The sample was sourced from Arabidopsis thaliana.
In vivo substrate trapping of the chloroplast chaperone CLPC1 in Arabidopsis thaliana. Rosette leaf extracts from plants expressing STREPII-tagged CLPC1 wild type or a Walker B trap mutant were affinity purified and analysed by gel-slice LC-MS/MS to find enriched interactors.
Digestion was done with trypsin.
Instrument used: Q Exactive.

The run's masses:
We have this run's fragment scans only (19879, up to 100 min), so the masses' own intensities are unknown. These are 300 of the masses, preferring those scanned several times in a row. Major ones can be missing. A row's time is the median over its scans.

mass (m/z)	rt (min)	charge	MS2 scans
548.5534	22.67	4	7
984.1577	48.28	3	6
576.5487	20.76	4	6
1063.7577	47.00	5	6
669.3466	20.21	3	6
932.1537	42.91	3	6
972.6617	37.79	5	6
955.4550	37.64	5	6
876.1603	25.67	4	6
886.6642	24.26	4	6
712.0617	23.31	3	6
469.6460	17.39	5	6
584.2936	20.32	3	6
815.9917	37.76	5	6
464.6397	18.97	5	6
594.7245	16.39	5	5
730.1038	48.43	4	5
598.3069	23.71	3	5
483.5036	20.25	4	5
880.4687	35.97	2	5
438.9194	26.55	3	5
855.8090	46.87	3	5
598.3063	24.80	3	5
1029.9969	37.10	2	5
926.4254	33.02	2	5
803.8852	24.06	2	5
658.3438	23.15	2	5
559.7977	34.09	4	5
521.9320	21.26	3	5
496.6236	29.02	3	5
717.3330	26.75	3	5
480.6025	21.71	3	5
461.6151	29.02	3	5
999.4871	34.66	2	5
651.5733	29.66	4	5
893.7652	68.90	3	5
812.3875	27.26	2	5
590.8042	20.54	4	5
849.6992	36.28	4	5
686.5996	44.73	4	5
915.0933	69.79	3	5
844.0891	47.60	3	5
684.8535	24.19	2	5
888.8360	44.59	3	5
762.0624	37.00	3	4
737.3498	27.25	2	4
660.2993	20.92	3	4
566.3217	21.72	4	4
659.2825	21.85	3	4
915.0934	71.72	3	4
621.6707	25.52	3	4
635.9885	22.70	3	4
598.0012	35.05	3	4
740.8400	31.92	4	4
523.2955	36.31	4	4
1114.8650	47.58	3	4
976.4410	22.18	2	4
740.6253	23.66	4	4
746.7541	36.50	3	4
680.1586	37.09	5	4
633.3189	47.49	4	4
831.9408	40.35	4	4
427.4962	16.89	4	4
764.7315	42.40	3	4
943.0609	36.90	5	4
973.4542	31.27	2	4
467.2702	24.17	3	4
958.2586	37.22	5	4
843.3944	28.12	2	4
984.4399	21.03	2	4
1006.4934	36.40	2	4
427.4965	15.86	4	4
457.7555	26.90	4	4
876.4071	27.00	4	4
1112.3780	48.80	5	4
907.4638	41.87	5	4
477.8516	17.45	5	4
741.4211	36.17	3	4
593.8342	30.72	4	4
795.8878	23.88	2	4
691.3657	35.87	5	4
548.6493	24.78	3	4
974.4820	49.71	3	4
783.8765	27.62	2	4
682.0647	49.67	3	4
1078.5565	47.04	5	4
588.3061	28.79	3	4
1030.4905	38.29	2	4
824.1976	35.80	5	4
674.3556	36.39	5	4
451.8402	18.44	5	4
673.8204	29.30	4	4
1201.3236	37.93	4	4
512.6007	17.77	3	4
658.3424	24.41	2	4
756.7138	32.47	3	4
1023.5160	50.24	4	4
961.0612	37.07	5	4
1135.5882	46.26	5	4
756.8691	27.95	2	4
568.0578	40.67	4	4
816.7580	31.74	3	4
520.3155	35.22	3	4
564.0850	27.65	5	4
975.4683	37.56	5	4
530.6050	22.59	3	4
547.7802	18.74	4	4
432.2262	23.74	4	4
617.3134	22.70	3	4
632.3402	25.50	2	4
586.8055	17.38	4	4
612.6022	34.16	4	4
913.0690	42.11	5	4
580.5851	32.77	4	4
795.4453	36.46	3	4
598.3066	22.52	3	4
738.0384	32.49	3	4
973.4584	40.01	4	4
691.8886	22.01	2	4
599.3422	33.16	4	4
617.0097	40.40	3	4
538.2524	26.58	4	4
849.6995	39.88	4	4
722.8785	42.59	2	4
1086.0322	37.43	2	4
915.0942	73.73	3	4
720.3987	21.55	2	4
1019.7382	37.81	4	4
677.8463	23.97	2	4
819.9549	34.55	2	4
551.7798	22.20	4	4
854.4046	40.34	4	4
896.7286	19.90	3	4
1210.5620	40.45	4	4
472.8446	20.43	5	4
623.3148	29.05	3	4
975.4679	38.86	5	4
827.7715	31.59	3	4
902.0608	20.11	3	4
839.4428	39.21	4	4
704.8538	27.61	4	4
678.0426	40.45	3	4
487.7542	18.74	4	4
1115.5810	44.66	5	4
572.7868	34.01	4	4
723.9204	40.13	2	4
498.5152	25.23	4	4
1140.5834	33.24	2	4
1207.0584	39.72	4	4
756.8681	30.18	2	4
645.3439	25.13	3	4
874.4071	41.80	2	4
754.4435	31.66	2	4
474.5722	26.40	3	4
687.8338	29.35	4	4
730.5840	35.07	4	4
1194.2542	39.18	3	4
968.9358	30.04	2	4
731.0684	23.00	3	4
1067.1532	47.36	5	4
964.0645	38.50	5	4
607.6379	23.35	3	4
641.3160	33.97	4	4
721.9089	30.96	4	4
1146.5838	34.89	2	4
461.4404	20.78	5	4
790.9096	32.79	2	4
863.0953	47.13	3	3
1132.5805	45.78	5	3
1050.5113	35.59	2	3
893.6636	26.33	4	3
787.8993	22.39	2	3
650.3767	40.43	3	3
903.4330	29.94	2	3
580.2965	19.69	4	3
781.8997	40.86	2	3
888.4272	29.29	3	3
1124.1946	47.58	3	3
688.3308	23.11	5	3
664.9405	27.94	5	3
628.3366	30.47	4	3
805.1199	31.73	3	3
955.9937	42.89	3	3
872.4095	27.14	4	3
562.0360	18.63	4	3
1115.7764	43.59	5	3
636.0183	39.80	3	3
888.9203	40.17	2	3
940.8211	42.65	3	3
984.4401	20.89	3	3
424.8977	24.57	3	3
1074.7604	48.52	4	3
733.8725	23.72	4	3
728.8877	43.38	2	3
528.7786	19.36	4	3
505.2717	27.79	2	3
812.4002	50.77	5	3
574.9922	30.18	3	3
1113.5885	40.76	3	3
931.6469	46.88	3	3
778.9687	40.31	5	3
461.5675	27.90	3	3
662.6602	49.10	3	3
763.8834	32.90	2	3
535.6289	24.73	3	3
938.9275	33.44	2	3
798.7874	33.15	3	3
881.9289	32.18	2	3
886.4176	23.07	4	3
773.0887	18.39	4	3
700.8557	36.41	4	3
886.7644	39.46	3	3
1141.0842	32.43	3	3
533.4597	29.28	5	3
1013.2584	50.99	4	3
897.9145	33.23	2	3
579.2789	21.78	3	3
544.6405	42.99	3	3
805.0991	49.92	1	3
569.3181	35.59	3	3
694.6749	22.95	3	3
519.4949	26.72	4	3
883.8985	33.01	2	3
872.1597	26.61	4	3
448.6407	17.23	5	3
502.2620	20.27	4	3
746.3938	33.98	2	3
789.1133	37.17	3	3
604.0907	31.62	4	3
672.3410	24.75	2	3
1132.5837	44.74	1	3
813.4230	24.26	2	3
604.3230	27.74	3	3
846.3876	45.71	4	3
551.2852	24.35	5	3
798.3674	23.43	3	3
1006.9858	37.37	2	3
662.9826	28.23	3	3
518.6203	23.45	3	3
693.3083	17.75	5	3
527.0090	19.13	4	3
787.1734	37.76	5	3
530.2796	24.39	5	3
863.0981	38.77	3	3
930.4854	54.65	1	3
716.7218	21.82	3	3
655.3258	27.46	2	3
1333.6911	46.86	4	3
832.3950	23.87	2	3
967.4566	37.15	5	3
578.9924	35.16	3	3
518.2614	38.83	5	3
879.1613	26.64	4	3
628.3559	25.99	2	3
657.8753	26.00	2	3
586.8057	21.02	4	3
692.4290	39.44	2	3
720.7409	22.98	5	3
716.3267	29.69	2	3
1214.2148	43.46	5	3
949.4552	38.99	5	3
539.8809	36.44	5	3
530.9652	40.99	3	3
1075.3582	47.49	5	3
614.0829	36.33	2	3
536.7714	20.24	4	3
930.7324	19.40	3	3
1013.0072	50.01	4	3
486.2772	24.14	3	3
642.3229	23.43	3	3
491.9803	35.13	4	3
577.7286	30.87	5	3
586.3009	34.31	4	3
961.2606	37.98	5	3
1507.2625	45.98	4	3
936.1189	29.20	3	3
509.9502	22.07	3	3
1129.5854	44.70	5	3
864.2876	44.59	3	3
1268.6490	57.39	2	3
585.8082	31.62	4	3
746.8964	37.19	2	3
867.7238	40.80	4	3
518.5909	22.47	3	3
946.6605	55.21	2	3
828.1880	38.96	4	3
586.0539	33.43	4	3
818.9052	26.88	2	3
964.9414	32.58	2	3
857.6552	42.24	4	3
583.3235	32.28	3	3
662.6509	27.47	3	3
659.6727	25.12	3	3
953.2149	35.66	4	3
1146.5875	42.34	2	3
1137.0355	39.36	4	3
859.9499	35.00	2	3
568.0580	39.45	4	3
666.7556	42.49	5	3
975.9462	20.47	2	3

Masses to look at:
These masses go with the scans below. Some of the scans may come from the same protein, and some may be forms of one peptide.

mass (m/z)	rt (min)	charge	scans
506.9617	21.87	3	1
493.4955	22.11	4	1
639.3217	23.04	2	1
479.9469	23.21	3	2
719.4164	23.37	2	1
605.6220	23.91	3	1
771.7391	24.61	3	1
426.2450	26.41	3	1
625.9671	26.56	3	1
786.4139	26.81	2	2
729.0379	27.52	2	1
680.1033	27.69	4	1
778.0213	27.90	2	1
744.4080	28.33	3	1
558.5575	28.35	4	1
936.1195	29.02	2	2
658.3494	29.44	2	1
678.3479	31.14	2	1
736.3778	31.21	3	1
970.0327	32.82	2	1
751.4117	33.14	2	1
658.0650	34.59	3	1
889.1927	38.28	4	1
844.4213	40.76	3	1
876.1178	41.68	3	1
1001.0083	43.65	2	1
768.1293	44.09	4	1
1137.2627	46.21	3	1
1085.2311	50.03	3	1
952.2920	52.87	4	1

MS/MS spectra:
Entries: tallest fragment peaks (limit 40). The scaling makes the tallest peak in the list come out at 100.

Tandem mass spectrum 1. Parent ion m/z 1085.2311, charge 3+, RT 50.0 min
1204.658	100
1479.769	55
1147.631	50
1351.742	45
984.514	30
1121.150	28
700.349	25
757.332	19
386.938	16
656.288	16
Peptide: IITPESNLDPFDGLYVGAFGPYGTEIVQLK
Conf.: 60%
Protein: Protein EXECUTER 2, chloroplastic (EX2, Q94AT5), if the peptide is right
Explained peaks:
- y10, 1147.631
- y11, 1204.658
- y12, 1351.742
- y14, 1479.769
- internal PESNLD, 656.288

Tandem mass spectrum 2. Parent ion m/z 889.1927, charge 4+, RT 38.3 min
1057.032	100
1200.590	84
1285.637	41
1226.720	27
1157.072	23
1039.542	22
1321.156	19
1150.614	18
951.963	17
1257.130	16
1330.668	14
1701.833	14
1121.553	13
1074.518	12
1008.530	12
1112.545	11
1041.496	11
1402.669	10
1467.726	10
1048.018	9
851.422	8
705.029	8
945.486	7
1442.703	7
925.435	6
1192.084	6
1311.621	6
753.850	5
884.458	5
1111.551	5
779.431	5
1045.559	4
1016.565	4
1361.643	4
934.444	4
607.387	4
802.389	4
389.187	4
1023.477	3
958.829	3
Peptide: SLVFTSDYAGISAEPISNPHHYQPYGDIFTVK
Conf.: 90%
Protein: DPP6 N-terminal domain-like protein (C24_LOCUS2217, A0A5S9VGT3)
Explained peaks:
- y5, 607.387
- y7, 779.431
- y9, 1039.542
- y11, 1330.668
- y12, 1467.726
- y14, 1701.833
- y14 2+, 851.422
- y16 2+, 951.963
- y18 2+, 1057.032
- y18 3+, 705.029
- y19 2+, 1121.553
- y20 2+, 1157.072
- y21 2+, 1200.590
- y22 2+, 1257.130
- y23 2+, 1285.637
- y24 2+, 1321.156
- y25 2+, 1402.669
- b10, 1041.496
- b21 2+, 1112.545
- y18-H2O 2+, 1048.018
- y21-NH3 2+, 1192.084
- b10-H2O, 1023.477

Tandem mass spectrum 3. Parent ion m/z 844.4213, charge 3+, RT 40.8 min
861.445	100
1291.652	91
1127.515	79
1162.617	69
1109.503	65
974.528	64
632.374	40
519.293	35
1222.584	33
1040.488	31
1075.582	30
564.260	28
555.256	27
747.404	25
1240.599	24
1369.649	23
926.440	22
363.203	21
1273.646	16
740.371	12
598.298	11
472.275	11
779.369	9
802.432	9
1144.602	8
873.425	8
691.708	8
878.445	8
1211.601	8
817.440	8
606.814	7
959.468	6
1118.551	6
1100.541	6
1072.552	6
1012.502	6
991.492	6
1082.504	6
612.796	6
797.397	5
Peptide: LFNHLDGENSIESTLNDLGVSTR
Conf.: 99%
Protein: Protein EDS1 (EDS1, Q9SU72)
Explained peaks:
- y3, 363.203
- y5, 519.293
- y6, 632.374
- y7, 747.404
- y8, 861.445
- y9, 974.528
- y10, 1075.582
- y11, 1162.617
- y12, 1291.652
- b6, 740.371
- b7, 797.397
- b8, 926.440
- b9, 1040.488
- b10, 1127.515
- b10 2+, 564.260
- b11, 1240.599
- b12, 1369.649
- b14 2+, 779.369
- y11-H2O, 1144.602
- y12-H2O, 1273.646
- b10-H2O, 1109.503
- b10-H2O 2+, 555.256
- b11-H2O, 1222.584

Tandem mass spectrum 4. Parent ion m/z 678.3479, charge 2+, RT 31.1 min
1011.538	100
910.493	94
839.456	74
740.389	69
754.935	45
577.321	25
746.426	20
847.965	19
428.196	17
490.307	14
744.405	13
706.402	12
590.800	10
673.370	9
Peptide: ASWTAVYSTELK
Conf.: 90%
Protein: DPP6 N-terminal domain-like protein (C24_LOCUS2217, A0A5S9VGT3)
Explained peaks:
- y5, 577.321
- y6, 740.389
- y7, 839.456
- y8, 910.493
- y9, 1011.538
- y10-NH3 2+, 590.800
- b4-H2O, 428.196

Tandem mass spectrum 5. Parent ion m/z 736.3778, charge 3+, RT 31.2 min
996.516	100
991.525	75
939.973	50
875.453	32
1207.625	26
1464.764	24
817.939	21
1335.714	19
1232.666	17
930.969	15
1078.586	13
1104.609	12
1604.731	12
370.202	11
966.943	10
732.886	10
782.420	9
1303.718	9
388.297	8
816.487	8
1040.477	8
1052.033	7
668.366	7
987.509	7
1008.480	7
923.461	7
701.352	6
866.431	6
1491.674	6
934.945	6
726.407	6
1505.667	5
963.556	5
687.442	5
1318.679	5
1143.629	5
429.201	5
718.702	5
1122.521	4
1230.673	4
Peptide: SQLEDAVEKEDFEEAVKLK
Conf.: 99%
Protein: Protein EXECUTER 2, chloroplastic (EX2, Q94AT5)
Explained peaks:
- y3, 388.297
- y6, 687.442
- y7, 816.487
- y8, 963.556
- y9, 1078.586
- y10, 1207.625
- y11, 1335.714
- y11 2+, 668.366
- y12, 1464.764
- y12 2+, 732.886
- y13 2+, 782.420
- y14 2+, 817.939
- y15 2+, 875.453
- y16 2+, 939.973
- y17 2+, 996.516
- y16-H2O 2+, 930.969
- y17-H2O 2+, 987.509
- y18-NH3 2+, 1052.033
- internal LEDA, 429.201

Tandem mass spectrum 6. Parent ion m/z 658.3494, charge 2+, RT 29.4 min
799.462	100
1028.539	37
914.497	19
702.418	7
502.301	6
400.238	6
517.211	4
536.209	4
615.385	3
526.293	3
Peptide: SSINDPSILDVR
Conf.: 99%
Protein: Protein EXECUTER 2, chloroplastic (EX2, Q94AT5)
Explained peaks:
- y4, 502.301
- y5, 615.385
- y6, 702.418
- y7, 799.462
- y7 2+, 400.238
- y8, 914.497
- y9, 1028.539
- internal PSILD, 526.293

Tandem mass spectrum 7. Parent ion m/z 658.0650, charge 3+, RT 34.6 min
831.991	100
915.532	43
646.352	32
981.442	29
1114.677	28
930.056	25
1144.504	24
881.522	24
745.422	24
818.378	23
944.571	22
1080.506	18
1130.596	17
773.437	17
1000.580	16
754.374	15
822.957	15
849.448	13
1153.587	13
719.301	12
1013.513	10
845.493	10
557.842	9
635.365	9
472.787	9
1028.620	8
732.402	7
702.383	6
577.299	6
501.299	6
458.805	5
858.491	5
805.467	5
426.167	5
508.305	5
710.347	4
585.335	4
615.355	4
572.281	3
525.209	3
Peptide: LPVPRPGQVLGLVGTNGIGK
Conf.: 90%
Protein: ABC transporter E family member 2 (ABCE2, Q8LPJ4)
Explained peaks:
- y7, 646.352
- y8, 745.422
- y9, 858.491
- y10, 915.532
- y11, 1028.620
- y17 2+, 831.991
- y18 2+, 881.522
- y19 2+, 930.056
- b8, 845.493
- b9, 944.571
- b9 2+, 472.787
- b11, 1114.677
- b11 2+, 557.842
- internal PRPGQV, 635.365

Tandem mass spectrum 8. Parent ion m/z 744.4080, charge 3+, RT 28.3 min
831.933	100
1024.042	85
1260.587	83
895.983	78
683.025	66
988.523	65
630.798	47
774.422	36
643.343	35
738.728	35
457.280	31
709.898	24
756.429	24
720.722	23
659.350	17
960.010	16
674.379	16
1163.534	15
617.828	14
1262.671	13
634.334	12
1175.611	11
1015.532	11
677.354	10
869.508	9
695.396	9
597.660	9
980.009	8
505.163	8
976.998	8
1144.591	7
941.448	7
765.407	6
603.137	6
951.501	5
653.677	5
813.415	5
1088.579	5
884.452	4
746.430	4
Peptide: ALAGQKDEALFSANAAALASRR
Conf.: 90%
Protein: 5-methyltetrahydropteroyltriglutamate--homocysteine methyltransferase 1 (MS1, O50008)
Explained peaks:
- y13 2+, 674.379
- y14 2+, 709.898
- y15 2+, 774.422
- y16 2+, 831.933
- y17 2+, 895.983
- y18 2+, 960.010
- y19 2+, 988.523
- y19 3+, 659.350
- y20 2+, 1024.042
- y20 3+, 683.025
- y21 3+, 720.722
- b8, 813.415
- b9, 884.452
- b11, 1144.591
- y15-H2O 2+, 765.407
- y18-NH3 2+, 951.501
- y19-NH3 2+, 980.009
- y20-NH3 2+, 1015.532
- precursor-NH3 3+, 738.728

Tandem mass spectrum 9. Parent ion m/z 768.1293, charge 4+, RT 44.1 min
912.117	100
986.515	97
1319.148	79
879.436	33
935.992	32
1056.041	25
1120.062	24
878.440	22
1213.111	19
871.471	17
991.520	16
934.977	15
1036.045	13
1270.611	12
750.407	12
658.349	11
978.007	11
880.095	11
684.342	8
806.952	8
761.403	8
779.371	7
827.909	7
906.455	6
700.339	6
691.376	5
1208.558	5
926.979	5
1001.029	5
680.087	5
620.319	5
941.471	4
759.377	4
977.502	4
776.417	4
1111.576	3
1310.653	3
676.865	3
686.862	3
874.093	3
Peptide: FTSPPDWQEILTHFRGSELQNYFTR
Conf.: 99%
Protein: ABC transporter E family member 2 (ABCE2, Q8LPJ4)
Explained peaks:
- y5, 700.339
- y7, 941.471
- y12 2+, 759.377
- y13 2+, 827.909
- y14 2+, 878.440
- y15 2+, 934.977
- y16 2+, 991.520
- y17 2+, 1056.041
- y18 2+, 1120.062
- y19 2+, 1213.111
- y20 2+, 1270.611
- y21 2+, 1319.148
- y22 3+, 912.117
- y22 4+, 684.342
- y21-NH3 2+, 1310.653

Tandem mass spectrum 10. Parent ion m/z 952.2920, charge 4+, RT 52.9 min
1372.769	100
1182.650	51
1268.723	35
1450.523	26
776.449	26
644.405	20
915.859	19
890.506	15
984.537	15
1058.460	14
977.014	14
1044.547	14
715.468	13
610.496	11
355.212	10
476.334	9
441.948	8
Peptide: VVSQYSTLLAPLAVDAVLSVIDPEKPEIVDLRDIK
Conf.: 60%
Protein: T-complex protein 1 subunit delta (CCT4, Q9LV21), if the peptide is right
Explained peaks:
- y5, 644.405
- y13 2+, 776.449
- y21 2+, 1182.650
- y25 2+, 1372.769

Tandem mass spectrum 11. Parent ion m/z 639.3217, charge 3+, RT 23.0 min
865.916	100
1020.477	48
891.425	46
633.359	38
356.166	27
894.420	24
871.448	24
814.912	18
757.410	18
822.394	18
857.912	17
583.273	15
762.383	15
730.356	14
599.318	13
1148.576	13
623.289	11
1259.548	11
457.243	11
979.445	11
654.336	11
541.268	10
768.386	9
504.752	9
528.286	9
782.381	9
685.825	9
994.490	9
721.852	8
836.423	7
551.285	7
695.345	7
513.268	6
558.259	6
Peptide: K[Carbamidomethyl]PEEINKEEYAAFYK
Conf.: 35%
Other candidates: [Carbamidomethyl]-KPEEINKEEYAAFYK 30%
Same sequence; the site is what is uncertain.
Protein: Heat shock protein 90-2 (HSP90-2, P55737) (or a close relative), if the peptide is right
Explained peaks for the leading candidate:
- y3, 457.243
- y4, 528.286
- y5, 599.318
- y6, 762.383
- y7, 891.425
- y8, 1020.477
- y9, 1148.576
- y14 2+, 865.916
- b4, 541.268
- b5, 654.336
- b6, 768.386
- b8 2+, 513.268
- b12 2+, 730.356
- y10-NH3 2+, 623.289
- b8-NH3 2+, 504.752
- b11-H2O 2+, 685.825
- b12-NH3 2+, 721.852
- internal PEEIN, 583.273

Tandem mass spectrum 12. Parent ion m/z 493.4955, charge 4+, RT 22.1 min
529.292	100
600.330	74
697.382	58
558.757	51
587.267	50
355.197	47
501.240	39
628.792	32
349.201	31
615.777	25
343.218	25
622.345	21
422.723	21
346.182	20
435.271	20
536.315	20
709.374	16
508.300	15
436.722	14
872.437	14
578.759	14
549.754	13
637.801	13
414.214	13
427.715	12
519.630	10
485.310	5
Peptide: RLTHNSYEDGTPAWAPR
Conf.: 99%
Protein: DPP6 N-terminal domain-like protein (C24_LOCUS2217, A0A5S9VGT3)
Explained peaks:
- y4, 529.292
- y5, 600.330
- y6, 697.382
- b4, 508.300
- b5, 622.345
- b6, 709.374
- b6 2+, 355.197
- b7, 872.437
- b7 2+, 436.722
- b8 2+, 501.240
- b9 2+, 558.757
- b10 2+, 587.267
- b11 2+, 637.801
- b6-H2O 2+, 346.182
- b7-H2O 2+, 427.715
- b9-H2O 2+, 549.754
- b10-NH3 2+, 578.759
- b11-H2O 2+, 628.792

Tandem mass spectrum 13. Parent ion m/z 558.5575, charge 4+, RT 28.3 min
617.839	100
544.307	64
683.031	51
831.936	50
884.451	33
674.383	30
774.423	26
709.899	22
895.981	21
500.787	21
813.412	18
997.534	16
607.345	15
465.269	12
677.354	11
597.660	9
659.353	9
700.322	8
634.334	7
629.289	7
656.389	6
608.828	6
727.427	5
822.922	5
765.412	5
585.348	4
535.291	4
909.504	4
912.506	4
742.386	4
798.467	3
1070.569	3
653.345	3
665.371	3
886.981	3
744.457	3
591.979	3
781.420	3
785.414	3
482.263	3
The same neutral mass as scan 8, at another charge and at about the same time. Shared peaks include scan 8's b9, y13 2+, y14 2+, y15 2+, y16 2+, y17 2+, y19 3+ and y20 3+.
Peptide: ALAGQKDEALFSANAAALASRR
Conf.: 99%
Protein: 5-methyltetrahydropteroyltriglutamate--homocysteine methyltransferase 1 (MS1, O50008)
Explained peaks:
- y7, 744.457
- y9 2+, 465.269
- y10 2+, 500.787
- y11 2+, 544.307
- y12 2+, 617.839
- y13 2+, 674.383
- y14 2+, 709.899
- y15 2+, 774.423
- y16 2+, 831.936
- y17 2+, 895.981
- y17 3+, 597.660
- y19 3+, 659.353
- y20 3+, 683.031
- b8, 813.412
- b9, 884.451
- b10, 997.534
- y5-NH3, 585.348
- y6-NH3, 656.389
- y7-NH3, 727.427
- y8-NH3, 798.467
- y9-NH3, 912.506
- y11-NH3, 1070.569
- y12-H2O 2+, 608.828
- y13-H2O 2+, 665.371
- y15-H2O 2+, 765.412
- y16-H2O 2+, 822.922
- y17-H2O 2+, 886.981
- a8, 785.414

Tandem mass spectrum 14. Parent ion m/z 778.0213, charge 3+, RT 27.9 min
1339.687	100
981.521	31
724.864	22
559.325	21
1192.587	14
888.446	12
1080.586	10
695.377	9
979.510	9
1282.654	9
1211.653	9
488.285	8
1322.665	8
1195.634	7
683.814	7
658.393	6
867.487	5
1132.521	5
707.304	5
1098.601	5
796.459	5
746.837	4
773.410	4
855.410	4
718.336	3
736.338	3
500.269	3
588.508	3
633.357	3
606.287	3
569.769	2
Peptide: AIKEELGDNDDDEDDVAALER
Conf.: 90%
Protein: Lon protease homolog 2, peroxisomal (LON2, O64948)
Explained peaks:
- y4, 488.285
- y5, 559.325
- y6, 658.393
- y8, 888.446
- y10, 1132.521

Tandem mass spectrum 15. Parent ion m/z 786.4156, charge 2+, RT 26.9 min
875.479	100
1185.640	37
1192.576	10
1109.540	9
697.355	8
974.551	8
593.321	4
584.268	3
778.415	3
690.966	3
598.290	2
Peptide: LTGDPNVPAGQVTFR
Conf.: 90%
Protein: Protein EXECUTER 2, chloroplastic (EX2, Q94AT5)
Explained peaks:
- y7, 778.415
- y8, 875.479
- y9, 974.551
- y11, 1185.640
- y11 2+, 593.321
- b6, 598.290
- b7, 697.355

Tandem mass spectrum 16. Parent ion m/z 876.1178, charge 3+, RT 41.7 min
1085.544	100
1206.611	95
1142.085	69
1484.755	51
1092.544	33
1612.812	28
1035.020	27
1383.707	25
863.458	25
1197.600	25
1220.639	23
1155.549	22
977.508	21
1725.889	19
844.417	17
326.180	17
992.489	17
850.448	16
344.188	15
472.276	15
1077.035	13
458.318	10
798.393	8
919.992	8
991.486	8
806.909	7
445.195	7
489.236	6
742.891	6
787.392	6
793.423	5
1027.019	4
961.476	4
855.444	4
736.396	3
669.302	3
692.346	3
Peptide: TLEITDDILQTYKNQGGYDLLGR
Conf.: 99%
Protein: Pyrophosphate--fructose 6-phosphate 1-phosphotransferase subunit alpha 1 (PFP-ALPHA1, Q9SYP2)
Explained peaks:
- y6, 736.396
- y7, 793.423
- y8, 850.448
- y10, 1092.544
- y11, 1220.639
- y12, 1383.707
- y13, 1484.755
- y14, 1612.812
- y14 2+, 806.909
- y15, 1725.889
- y15 2+, 863.458
- y16 2+, 919.992
- y17 2+, 977.508
- y18 2+, 1035.020
- y19 2+, 1085.544
- y20 2+, 1142.085
- y21 2+, 1206.611
- y9-NH3, 961.476
- y14-NH3 2+, 798.393
- y19-NH3 2+, 1077.035
- y21-H2O 2+, 1197.600
- internal ITDD, 445.195

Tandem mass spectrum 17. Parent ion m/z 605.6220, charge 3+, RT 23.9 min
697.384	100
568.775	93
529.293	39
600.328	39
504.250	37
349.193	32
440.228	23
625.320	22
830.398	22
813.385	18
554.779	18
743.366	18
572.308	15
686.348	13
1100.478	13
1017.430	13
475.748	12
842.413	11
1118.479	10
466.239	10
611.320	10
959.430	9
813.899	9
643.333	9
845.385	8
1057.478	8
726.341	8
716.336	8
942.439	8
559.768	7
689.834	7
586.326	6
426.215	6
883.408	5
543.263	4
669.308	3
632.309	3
Compared with scan 12, the neutral mass is about 156.11 Da lighter. The peaks in common include scan 12's y4, y5 and y6. Moved by the same mass: scan 12's b5 to 466.239 (b4 here), b7 to 716.336 (b6 here).
Peptide: LTHNSYEDGTPAWAPR
Conf.: 90%
Protein: DPP6 N-terminal domain-like protein (C24_LOCUS2217, A0A5S9VGT3)
Explained peaks:
- y4, 529.293
- y5, 600.328
- y6, 697.384
- y6 2+, 349.193
- b4, 466.239
- b6, 716.336
- b7, 845.385
- b9, 1017.430
- b10, 1118.479
- b10-H2O, 1100.478
- internal PAWA, 426.215

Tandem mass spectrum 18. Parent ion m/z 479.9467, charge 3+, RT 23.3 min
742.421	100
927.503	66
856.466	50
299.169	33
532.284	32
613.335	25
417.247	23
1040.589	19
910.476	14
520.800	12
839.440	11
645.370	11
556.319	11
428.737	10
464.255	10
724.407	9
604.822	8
Peptide: VINALANPIDGRGK
Conf.: 99%
Protein: ATP synthase subunit alpha, chloroplastic (atpA, P56757)
Explained peaks:
- y5, 532.284
- y6, 645.370
- y7, 742.421
- y8, 856.466
- y8 2+, 428.737
- y9, 927.503
- y9 2+, 464.255
- y10, 1040.589
- y10 2+, 520.800
- y11 2+, 556.319
- y12 2+, 613.335
- y7-H2O, 724.407
- y8-NH3, 839.440
- y9-NH3, 910.476
- y12-NH3 2+, 604.822

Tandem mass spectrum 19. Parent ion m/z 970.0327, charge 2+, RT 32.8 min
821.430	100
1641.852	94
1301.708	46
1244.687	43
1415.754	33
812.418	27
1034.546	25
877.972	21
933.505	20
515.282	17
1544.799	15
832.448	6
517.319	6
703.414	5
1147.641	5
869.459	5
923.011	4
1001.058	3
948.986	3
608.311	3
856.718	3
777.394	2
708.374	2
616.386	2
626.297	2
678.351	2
Peptide: AILPENGPLTTESVTIQR
Conf.: 99%
Protein: DPP6 N-terminal domain-like protein (C24_LOCUS2217, A0A5S9VGT3)
Explained peaks:
- y4, 517.319
- y5, 616.386
- y6, 703.414
- y7, 832.448
- y8, 933.505
- y9, 1034.546
- y10, 1147.641
- y11, 1244.687
- y12, 1301.708
- y13, 1415.754
- y13 2+, 708.374
- y14, 1544.799
- y15, 1641.852
- y15 2+, 821.430
- y16 2+, 877.972
- y15-H2O 2+, 812.418
- y16-NH3 2+, 869.459
- b7-NH3, 678.351
- internal PENGPL, 608.311

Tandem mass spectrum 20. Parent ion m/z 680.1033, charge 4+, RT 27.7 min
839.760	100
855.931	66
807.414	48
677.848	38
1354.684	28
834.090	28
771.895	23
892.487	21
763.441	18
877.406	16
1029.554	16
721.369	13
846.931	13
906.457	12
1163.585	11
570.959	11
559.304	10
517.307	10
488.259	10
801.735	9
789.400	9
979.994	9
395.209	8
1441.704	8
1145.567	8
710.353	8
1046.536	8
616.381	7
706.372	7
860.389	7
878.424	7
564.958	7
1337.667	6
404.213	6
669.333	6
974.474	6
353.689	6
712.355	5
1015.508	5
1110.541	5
Peptide: VTPPGVHAFTPATSPNNHEFVAVATR
Conf.: 99%
Protein: DPP6 N-terminal domain-like protein (C24_LOCUS2217, A0A5S9VGT3)
Explained peaks:
- y5, 517.307
- y6, 616.381
- y7, 763.441
- y8, 892.487
- y9, 1029.554
- y12, 1354.684
- y12 2+, 677.848
- y13, 1441.704
- y13 2+, 721.369
- y14 2+, 771.895
- y15 2+, 807.414
- y16 2+, 855.931
- y16 3+, 570.959
- y17 2+, 906.457
- y18 2+, 979.994
- y19 2+, 1015.508
- y24 3+, 839.760
- y12-NH3, 1337.667
- y12-NH3 2+, 669.333
- y13-H2O 2+, 712.355
- y16-H2O 2+, 846.931
- internal PPGVH, 488.259

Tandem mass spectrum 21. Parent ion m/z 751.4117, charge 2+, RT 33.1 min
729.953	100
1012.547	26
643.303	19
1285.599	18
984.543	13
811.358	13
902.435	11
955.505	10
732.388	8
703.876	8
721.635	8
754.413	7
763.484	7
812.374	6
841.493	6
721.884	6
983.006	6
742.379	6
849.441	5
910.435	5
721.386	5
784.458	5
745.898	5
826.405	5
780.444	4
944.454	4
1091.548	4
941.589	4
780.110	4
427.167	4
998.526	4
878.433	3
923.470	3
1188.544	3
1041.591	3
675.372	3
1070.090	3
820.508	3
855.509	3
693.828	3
Peptide: none found

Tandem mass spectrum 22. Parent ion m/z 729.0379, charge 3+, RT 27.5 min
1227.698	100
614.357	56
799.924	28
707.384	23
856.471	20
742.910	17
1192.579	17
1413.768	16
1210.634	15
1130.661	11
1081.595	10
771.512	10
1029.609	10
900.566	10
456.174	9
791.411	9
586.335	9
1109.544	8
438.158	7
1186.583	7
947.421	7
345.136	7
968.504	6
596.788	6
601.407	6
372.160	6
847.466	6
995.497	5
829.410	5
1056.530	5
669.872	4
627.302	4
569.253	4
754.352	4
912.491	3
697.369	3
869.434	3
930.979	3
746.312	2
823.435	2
Peptide: EDTQLNAGEPTEEGIKNVIK
Conf.: 99%
Protein: Protein EXECUTER 2, chloroplastic (EX2, Q94AT5)
Explained peaks:
- y5, 601.407
- y7, 771.512
- y8, 900.566
- y9, 1029.609
- y10, 1130.661
- y11, 1227.698
- y11 2+, 614.357
- y13, 1413.768
- y13 2+, 707.384
- y14 2+, 742.910
- y15 2+, 799.924
- y16 2+, 856.471
- y12-H2O 2+, 669.872
- y15-NH3 2+, 791.411
- y16-H2O 2+, 847.466
- b4-H2O, 456.174
- b5-H2O, 569.253
- b7-H2O, 754.352
- internal PTEEGI, 627.302

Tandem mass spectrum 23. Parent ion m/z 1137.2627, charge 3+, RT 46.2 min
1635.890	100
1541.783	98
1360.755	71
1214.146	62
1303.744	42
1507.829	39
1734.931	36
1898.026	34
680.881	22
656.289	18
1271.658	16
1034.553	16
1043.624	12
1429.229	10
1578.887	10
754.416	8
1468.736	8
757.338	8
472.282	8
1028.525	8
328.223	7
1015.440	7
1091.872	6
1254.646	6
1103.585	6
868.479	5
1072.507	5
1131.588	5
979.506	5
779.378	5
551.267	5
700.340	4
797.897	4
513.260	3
Peptide: IITPESNLDPFDGLYVGAFGPYGTEIVQLKR
Conf.: 90%
Protein: Protein EXECUTER 2, chloroplastic (EX2, Q94AT5)
Explained peaks:
- y9, 1043.624
- y11, 1303.744
- y12, 1360.755
- y12 2+, 680.881
- y13, 1507.829
- y13 2+, 754.416
- y14, 1578.887
- y15, 1635.890
- y16, 1734.931
- y17, 1898.026
- y19 2+, 1034.553
- y22 2+, 1214.146
- y23 2+, 1271.658
- y28 2+, 1541.783
- b3, 328.223
- b8, 868.479
- precursor-NH3 3+, 1131.588
- internal PESNLD, 656.289

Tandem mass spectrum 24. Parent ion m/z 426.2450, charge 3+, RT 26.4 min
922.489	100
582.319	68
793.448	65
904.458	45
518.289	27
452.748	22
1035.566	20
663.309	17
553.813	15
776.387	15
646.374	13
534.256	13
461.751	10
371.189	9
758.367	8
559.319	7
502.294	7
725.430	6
Peptide: IGAIEFEKEIK
Conf.: 99%
Protein: phosphoglucomutase (alpha-D-glucose-1,6-bisphosphate-dependent) (AT9943_LOCUS2029, A0A7G2DSK9)
Explained peaks:
- y5, 646.374
- y6, 793.448
- y7, 922.489
- y7 2+, 461.751
- y8, 1035.566
- y8 2+, 518.289
- y9 2+, 553.813
- y10 2+, 582.319
- y7-H2O 2+, 452.748
- internal EFEK, 534.256

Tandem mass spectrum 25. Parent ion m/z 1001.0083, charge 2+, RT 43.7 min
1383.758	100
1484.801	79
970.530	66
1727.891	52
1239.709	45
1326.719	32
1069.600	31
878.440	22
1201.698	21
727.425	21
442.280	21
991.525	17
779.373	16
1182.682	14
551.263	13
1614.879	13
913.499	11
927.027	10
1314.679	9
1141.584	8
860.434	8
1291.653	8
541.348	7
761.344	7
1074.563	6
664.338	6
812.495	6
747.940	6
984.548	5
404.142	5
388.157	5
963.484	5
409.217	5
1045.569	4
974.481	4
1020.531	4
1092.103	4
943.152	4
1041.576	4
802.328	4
Peptide: LC[Carbamidomethyl]NETGSGLVGWWVGLPR
Conf.: 99%
Protein: Protein EXECUTER 2, chloroplastic (EX2, Q94AT5)
Explained peaks:
- y4, 442.280
- y5, 541.348
- y6, 727.425
- y7, 913.499
- y8, 970.530
- y9, 1069.600
- y10, 1182.682
- y11, 1239.709
- y12, 1326.719
- y13, 1383.758
- y14, 1484.801
- y16, 1727.891

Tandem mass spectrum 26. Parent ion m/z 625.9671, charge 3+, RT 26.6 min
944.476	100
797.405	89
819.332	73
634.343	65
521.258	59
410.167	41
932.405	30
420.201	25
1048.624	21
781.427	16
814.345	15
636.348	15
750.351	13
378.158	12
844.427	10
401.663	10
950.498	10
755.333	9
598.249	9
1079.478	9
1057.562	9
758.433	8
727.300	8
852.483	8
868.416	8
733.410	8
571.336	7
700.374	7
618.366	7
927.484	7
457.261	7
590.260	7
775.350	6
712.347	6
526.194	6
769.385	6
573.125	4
Peptide: M[Oxidation]KEGQNDIFYITGESK
Conf.: 90%
Protein: Heat shock protein 90-2 (HSP90-2, P55737) (or a close relative)
Explained peaks:
- y4, 420.201
- y5, 521.258
- y6, 634.343
- y7, 797.405
- y8, 944.476
- y9, 1057.562
- b5, 590.260
- b7, 819.332
- b7 2+, 410.167
- b8, 932.405
- b9, 1079.478
- b7-CH4SO, 755.333
- b7-NH3 2+, 401.663
- b8-CH4SO, 868.416

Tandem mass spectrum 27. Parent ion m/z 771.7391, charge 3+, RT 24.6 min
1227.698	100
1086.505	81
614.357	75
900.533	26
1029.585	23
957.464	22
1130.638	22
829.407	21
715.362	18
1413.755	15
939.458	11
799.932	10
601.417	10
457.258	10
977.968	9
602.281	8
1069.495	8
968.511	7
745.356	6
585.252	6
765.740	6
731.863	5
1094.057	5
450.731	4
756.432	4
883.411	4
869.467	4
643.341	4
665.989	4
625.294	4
Compared with scan 22, this peptide measures about 128.10 Da heavier. The peaks in common include scan 22's y10, y11, y11 2+, y13 and y15 2+.
Peptide: KEDTQLNAGEPTEEGIKNVIK
Conf.: 90%
Protein: Protein EXECUTER 2, chloroplastic (EX2, Q94AT5)
Explained peaks:
- y9, 1029.585
- y10, 1130.638
- y11, 1227.698
- y11 2+, 614.357
- y13, 1413.755
- y15 2+, 799.932
- b5, 602.281
- b6, 715.362
- b7, 829.407
- b8 2+, 450.731
- b9, 957.464
- b10, 1086.505
- b18 2+, 977.968
- b5-NH3, 585.252
- b8-NH3, 883.411
- b9-H2O, 939.458
- b10-NH3, 1069.495
- precursor-H2O 3+, 765.740

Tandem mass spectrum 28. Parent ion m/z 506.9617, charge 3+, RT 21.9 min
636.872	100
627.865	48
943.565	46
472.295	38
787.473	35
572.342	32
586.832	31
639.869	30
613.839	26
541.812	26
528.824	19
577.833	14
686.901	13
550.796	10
Peptide: FVESLGVEK[Carbamidomethyl]IGKR
Conf.: 15%
Other candidates: FVESLGVEKIGK[Carbamidomethyl]R 15%; FVESLGVE[Carbamidomethyl]KIGKR 5%
Same sequence; the site is what is uncertain.
Protein: Ribulose bisphosphate carboxylase/oxygenase activase, chloroplastic (RCA, P10896), if the peptide is right
Explained peaks for the leading candidate:
- y6, 787.473
- y8, 943.565
- y8 2+, 472.295
- y9 2+, 528.824
- y10 2+, 572.342
- y11 2+, 636.872
- y11-H2O 2+, 627.865

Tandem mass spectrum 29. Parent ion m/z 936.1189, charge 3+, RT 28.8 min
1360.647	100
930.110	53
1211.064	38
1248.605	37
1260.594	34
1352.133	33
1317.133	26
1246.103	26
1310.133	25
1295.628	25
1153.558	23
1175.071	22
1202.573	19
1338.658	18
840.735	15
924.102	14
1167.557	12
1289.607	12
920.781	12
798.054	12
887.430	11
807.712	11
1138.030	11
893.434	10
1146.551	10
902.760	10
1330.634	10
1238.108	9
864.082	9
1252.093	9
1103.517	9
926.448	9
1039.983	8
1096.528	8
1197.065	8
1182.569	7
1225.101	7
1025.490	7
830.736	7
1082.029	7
Peptide: no confident match

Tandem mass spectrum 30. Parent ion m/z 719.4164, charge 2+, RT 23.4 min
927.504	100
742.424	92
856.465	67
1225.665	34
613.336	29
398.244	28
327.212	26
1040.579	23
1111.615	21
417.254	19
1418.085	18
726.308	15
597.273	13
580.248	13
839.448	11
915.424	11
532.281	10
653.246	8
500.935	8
Same neutral mass as scan 18, in a different charge state and at about the same time. Recurring here: that scan's y5, y7, y8, y9, y10 and y12 2+.
Peptide: VINALANPIDGRGK
Conf.: 99%
Protein: ATP synthase subunit alpha, chloroplastic (atpA, P56757)
Explained peaks:
- y4, 417.254
- y5, 532.281
- y7, 742.424
- y8, 856.465
- y9, 927.504
- y10, 1040.579
- y11, 1111.615
- y12, 1225.665
- y12 2+, 613.336
- b4, 398.244
- y8-NH3, 839.448

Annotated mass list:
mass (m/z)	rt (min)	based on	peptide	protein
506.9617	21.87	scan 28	FVESLGVEK[Carbamidomethyl]IGKR (only a guess)	RCA, if the peptide is right
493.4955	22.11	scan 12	RLTHNSYEDGTPAWAPR	DPP6 N-terminal domain-like protein (A0A5S9VGT3)
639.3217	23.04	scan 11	K[Carbamidomethyl]PEEINKEEYAAFYK (only a guess)	HSP90-2 (or a close relative), if the peptide is right
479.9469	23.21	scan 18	VINALANPIDGRGK	atpA
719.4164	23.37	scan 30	VINALANPIDGRGK	atpA
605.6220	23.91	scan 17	LTHNSYEDGTPAWAPR	DPP6 N-terminal domain-like protein (A0A5S9VGT3)
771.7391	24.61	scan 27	KEDTQLNAGEPTEEGIKNVIK	EX2
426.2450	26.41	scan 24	IGAIEFEKEIK	phosphoglucomutase (alpha-D-glucose-1,6-bisphosphate-dependent) (A0A7G2DSK9)
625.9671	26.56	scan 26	M[Oxidation]KEGQNDIFYITGESK	HSP90-2 (or a close relative)
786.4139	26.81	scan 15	LTGDPNVPAGQVTFR	EX2
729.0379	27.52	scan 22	EDTQLNAGEPTEEGIKNVIK	EX2
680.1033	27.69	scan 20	VTPPGVHAFTPATSPNNHEFVAVATR	DPP6 N-terminal domain-like protein (A0A5S9VGT3)
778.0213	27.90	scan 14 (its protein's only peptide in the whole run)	AIKEELGDNDDDEDDVAALER	LON2 (rests on one peptide)
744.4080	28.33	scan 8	ALAGQKDEALFSANAAALASRR	MS1
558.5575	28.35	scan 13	ALAGQKDEALFSANAAALASRR	MS1
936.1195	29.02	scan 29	unknown	-
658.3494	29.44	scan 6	SSINDPSILDVR	EX2
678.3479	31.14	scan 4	ASWTAVYSTELK	DPP6 N-terminal domain-like protein (A0A5S9VGT3)
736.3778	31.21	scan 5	SQLEDAVEKEDFEEAVKLK	EX2
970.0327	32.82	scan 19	AILPENGPLTTESVTIQR	DPP6 N-terminal domain-like protein (A0A5S9VGT3)
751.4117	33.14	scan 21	unknown	-
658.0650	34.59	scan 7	LPVPRPGQVLGLVGTNGIGK	ABCE2
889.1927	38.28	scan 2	SLVFTSDYAGISAEPISNPHHYQPYGDIFTVK	DPP6 N-terminal domain-like protein (A0A5S9VGT3)
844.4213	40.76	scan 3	LFNHLDGENSIESTLNDLGVSTR	EDS1
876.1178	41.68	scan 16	TLEITDDILQTYKNQGGYDLLGR	PFP-ALPHA1
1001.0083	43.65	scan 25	LC[Carbamidomethyl]NETGSGLVGWWVGLPR	EX2
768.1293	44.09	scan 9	FTSPPDWQEILTHFRGSELQNYFTR	ABCE2
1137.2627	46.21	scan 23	IITPESNLDPFDGLYVGAFGPYGTEIVQLKR	EX2
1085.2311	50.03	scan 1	IITPESNLDPFDGLYVGAFGPYGTEIVQLK (uncertain)	EX2, if the peptide is right
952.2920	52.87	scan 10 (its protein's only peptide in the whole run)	VVSQYSTLLAPLAVDAVLSVIDPEKPEIVDLRDIK (uncertain)	CCT4, if the peptide is right (rests on one peptide)

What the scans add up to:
- Scans 2, 4, 12, 17, 19 and 20: 6 peptides of DPP6 N-terminal domain-like protein (C24_LOCUS2217, A0A5S9VGT3). These scans cover residues 186-197, 290-333, 613-644 and 652-668 of its 706 residues.
- Scans 5, 6, 15, 22, 23, 25 and 27: 7 peptides of Protein EXECUTER 2, chloroplastic (EX2, Q94AT5). These scans cover residues 111-129, 163-180, 261-272, 281-301, 495-525 and 552-566 of its 651 residues. Scan 1 may belong here too.
- Scans 7 and 9: 2 peptides of ABC transporter E family member 2 (ABCE2, Q8LPJ4). These scans cover residues 97-116 and 134-158 of its 605 residues.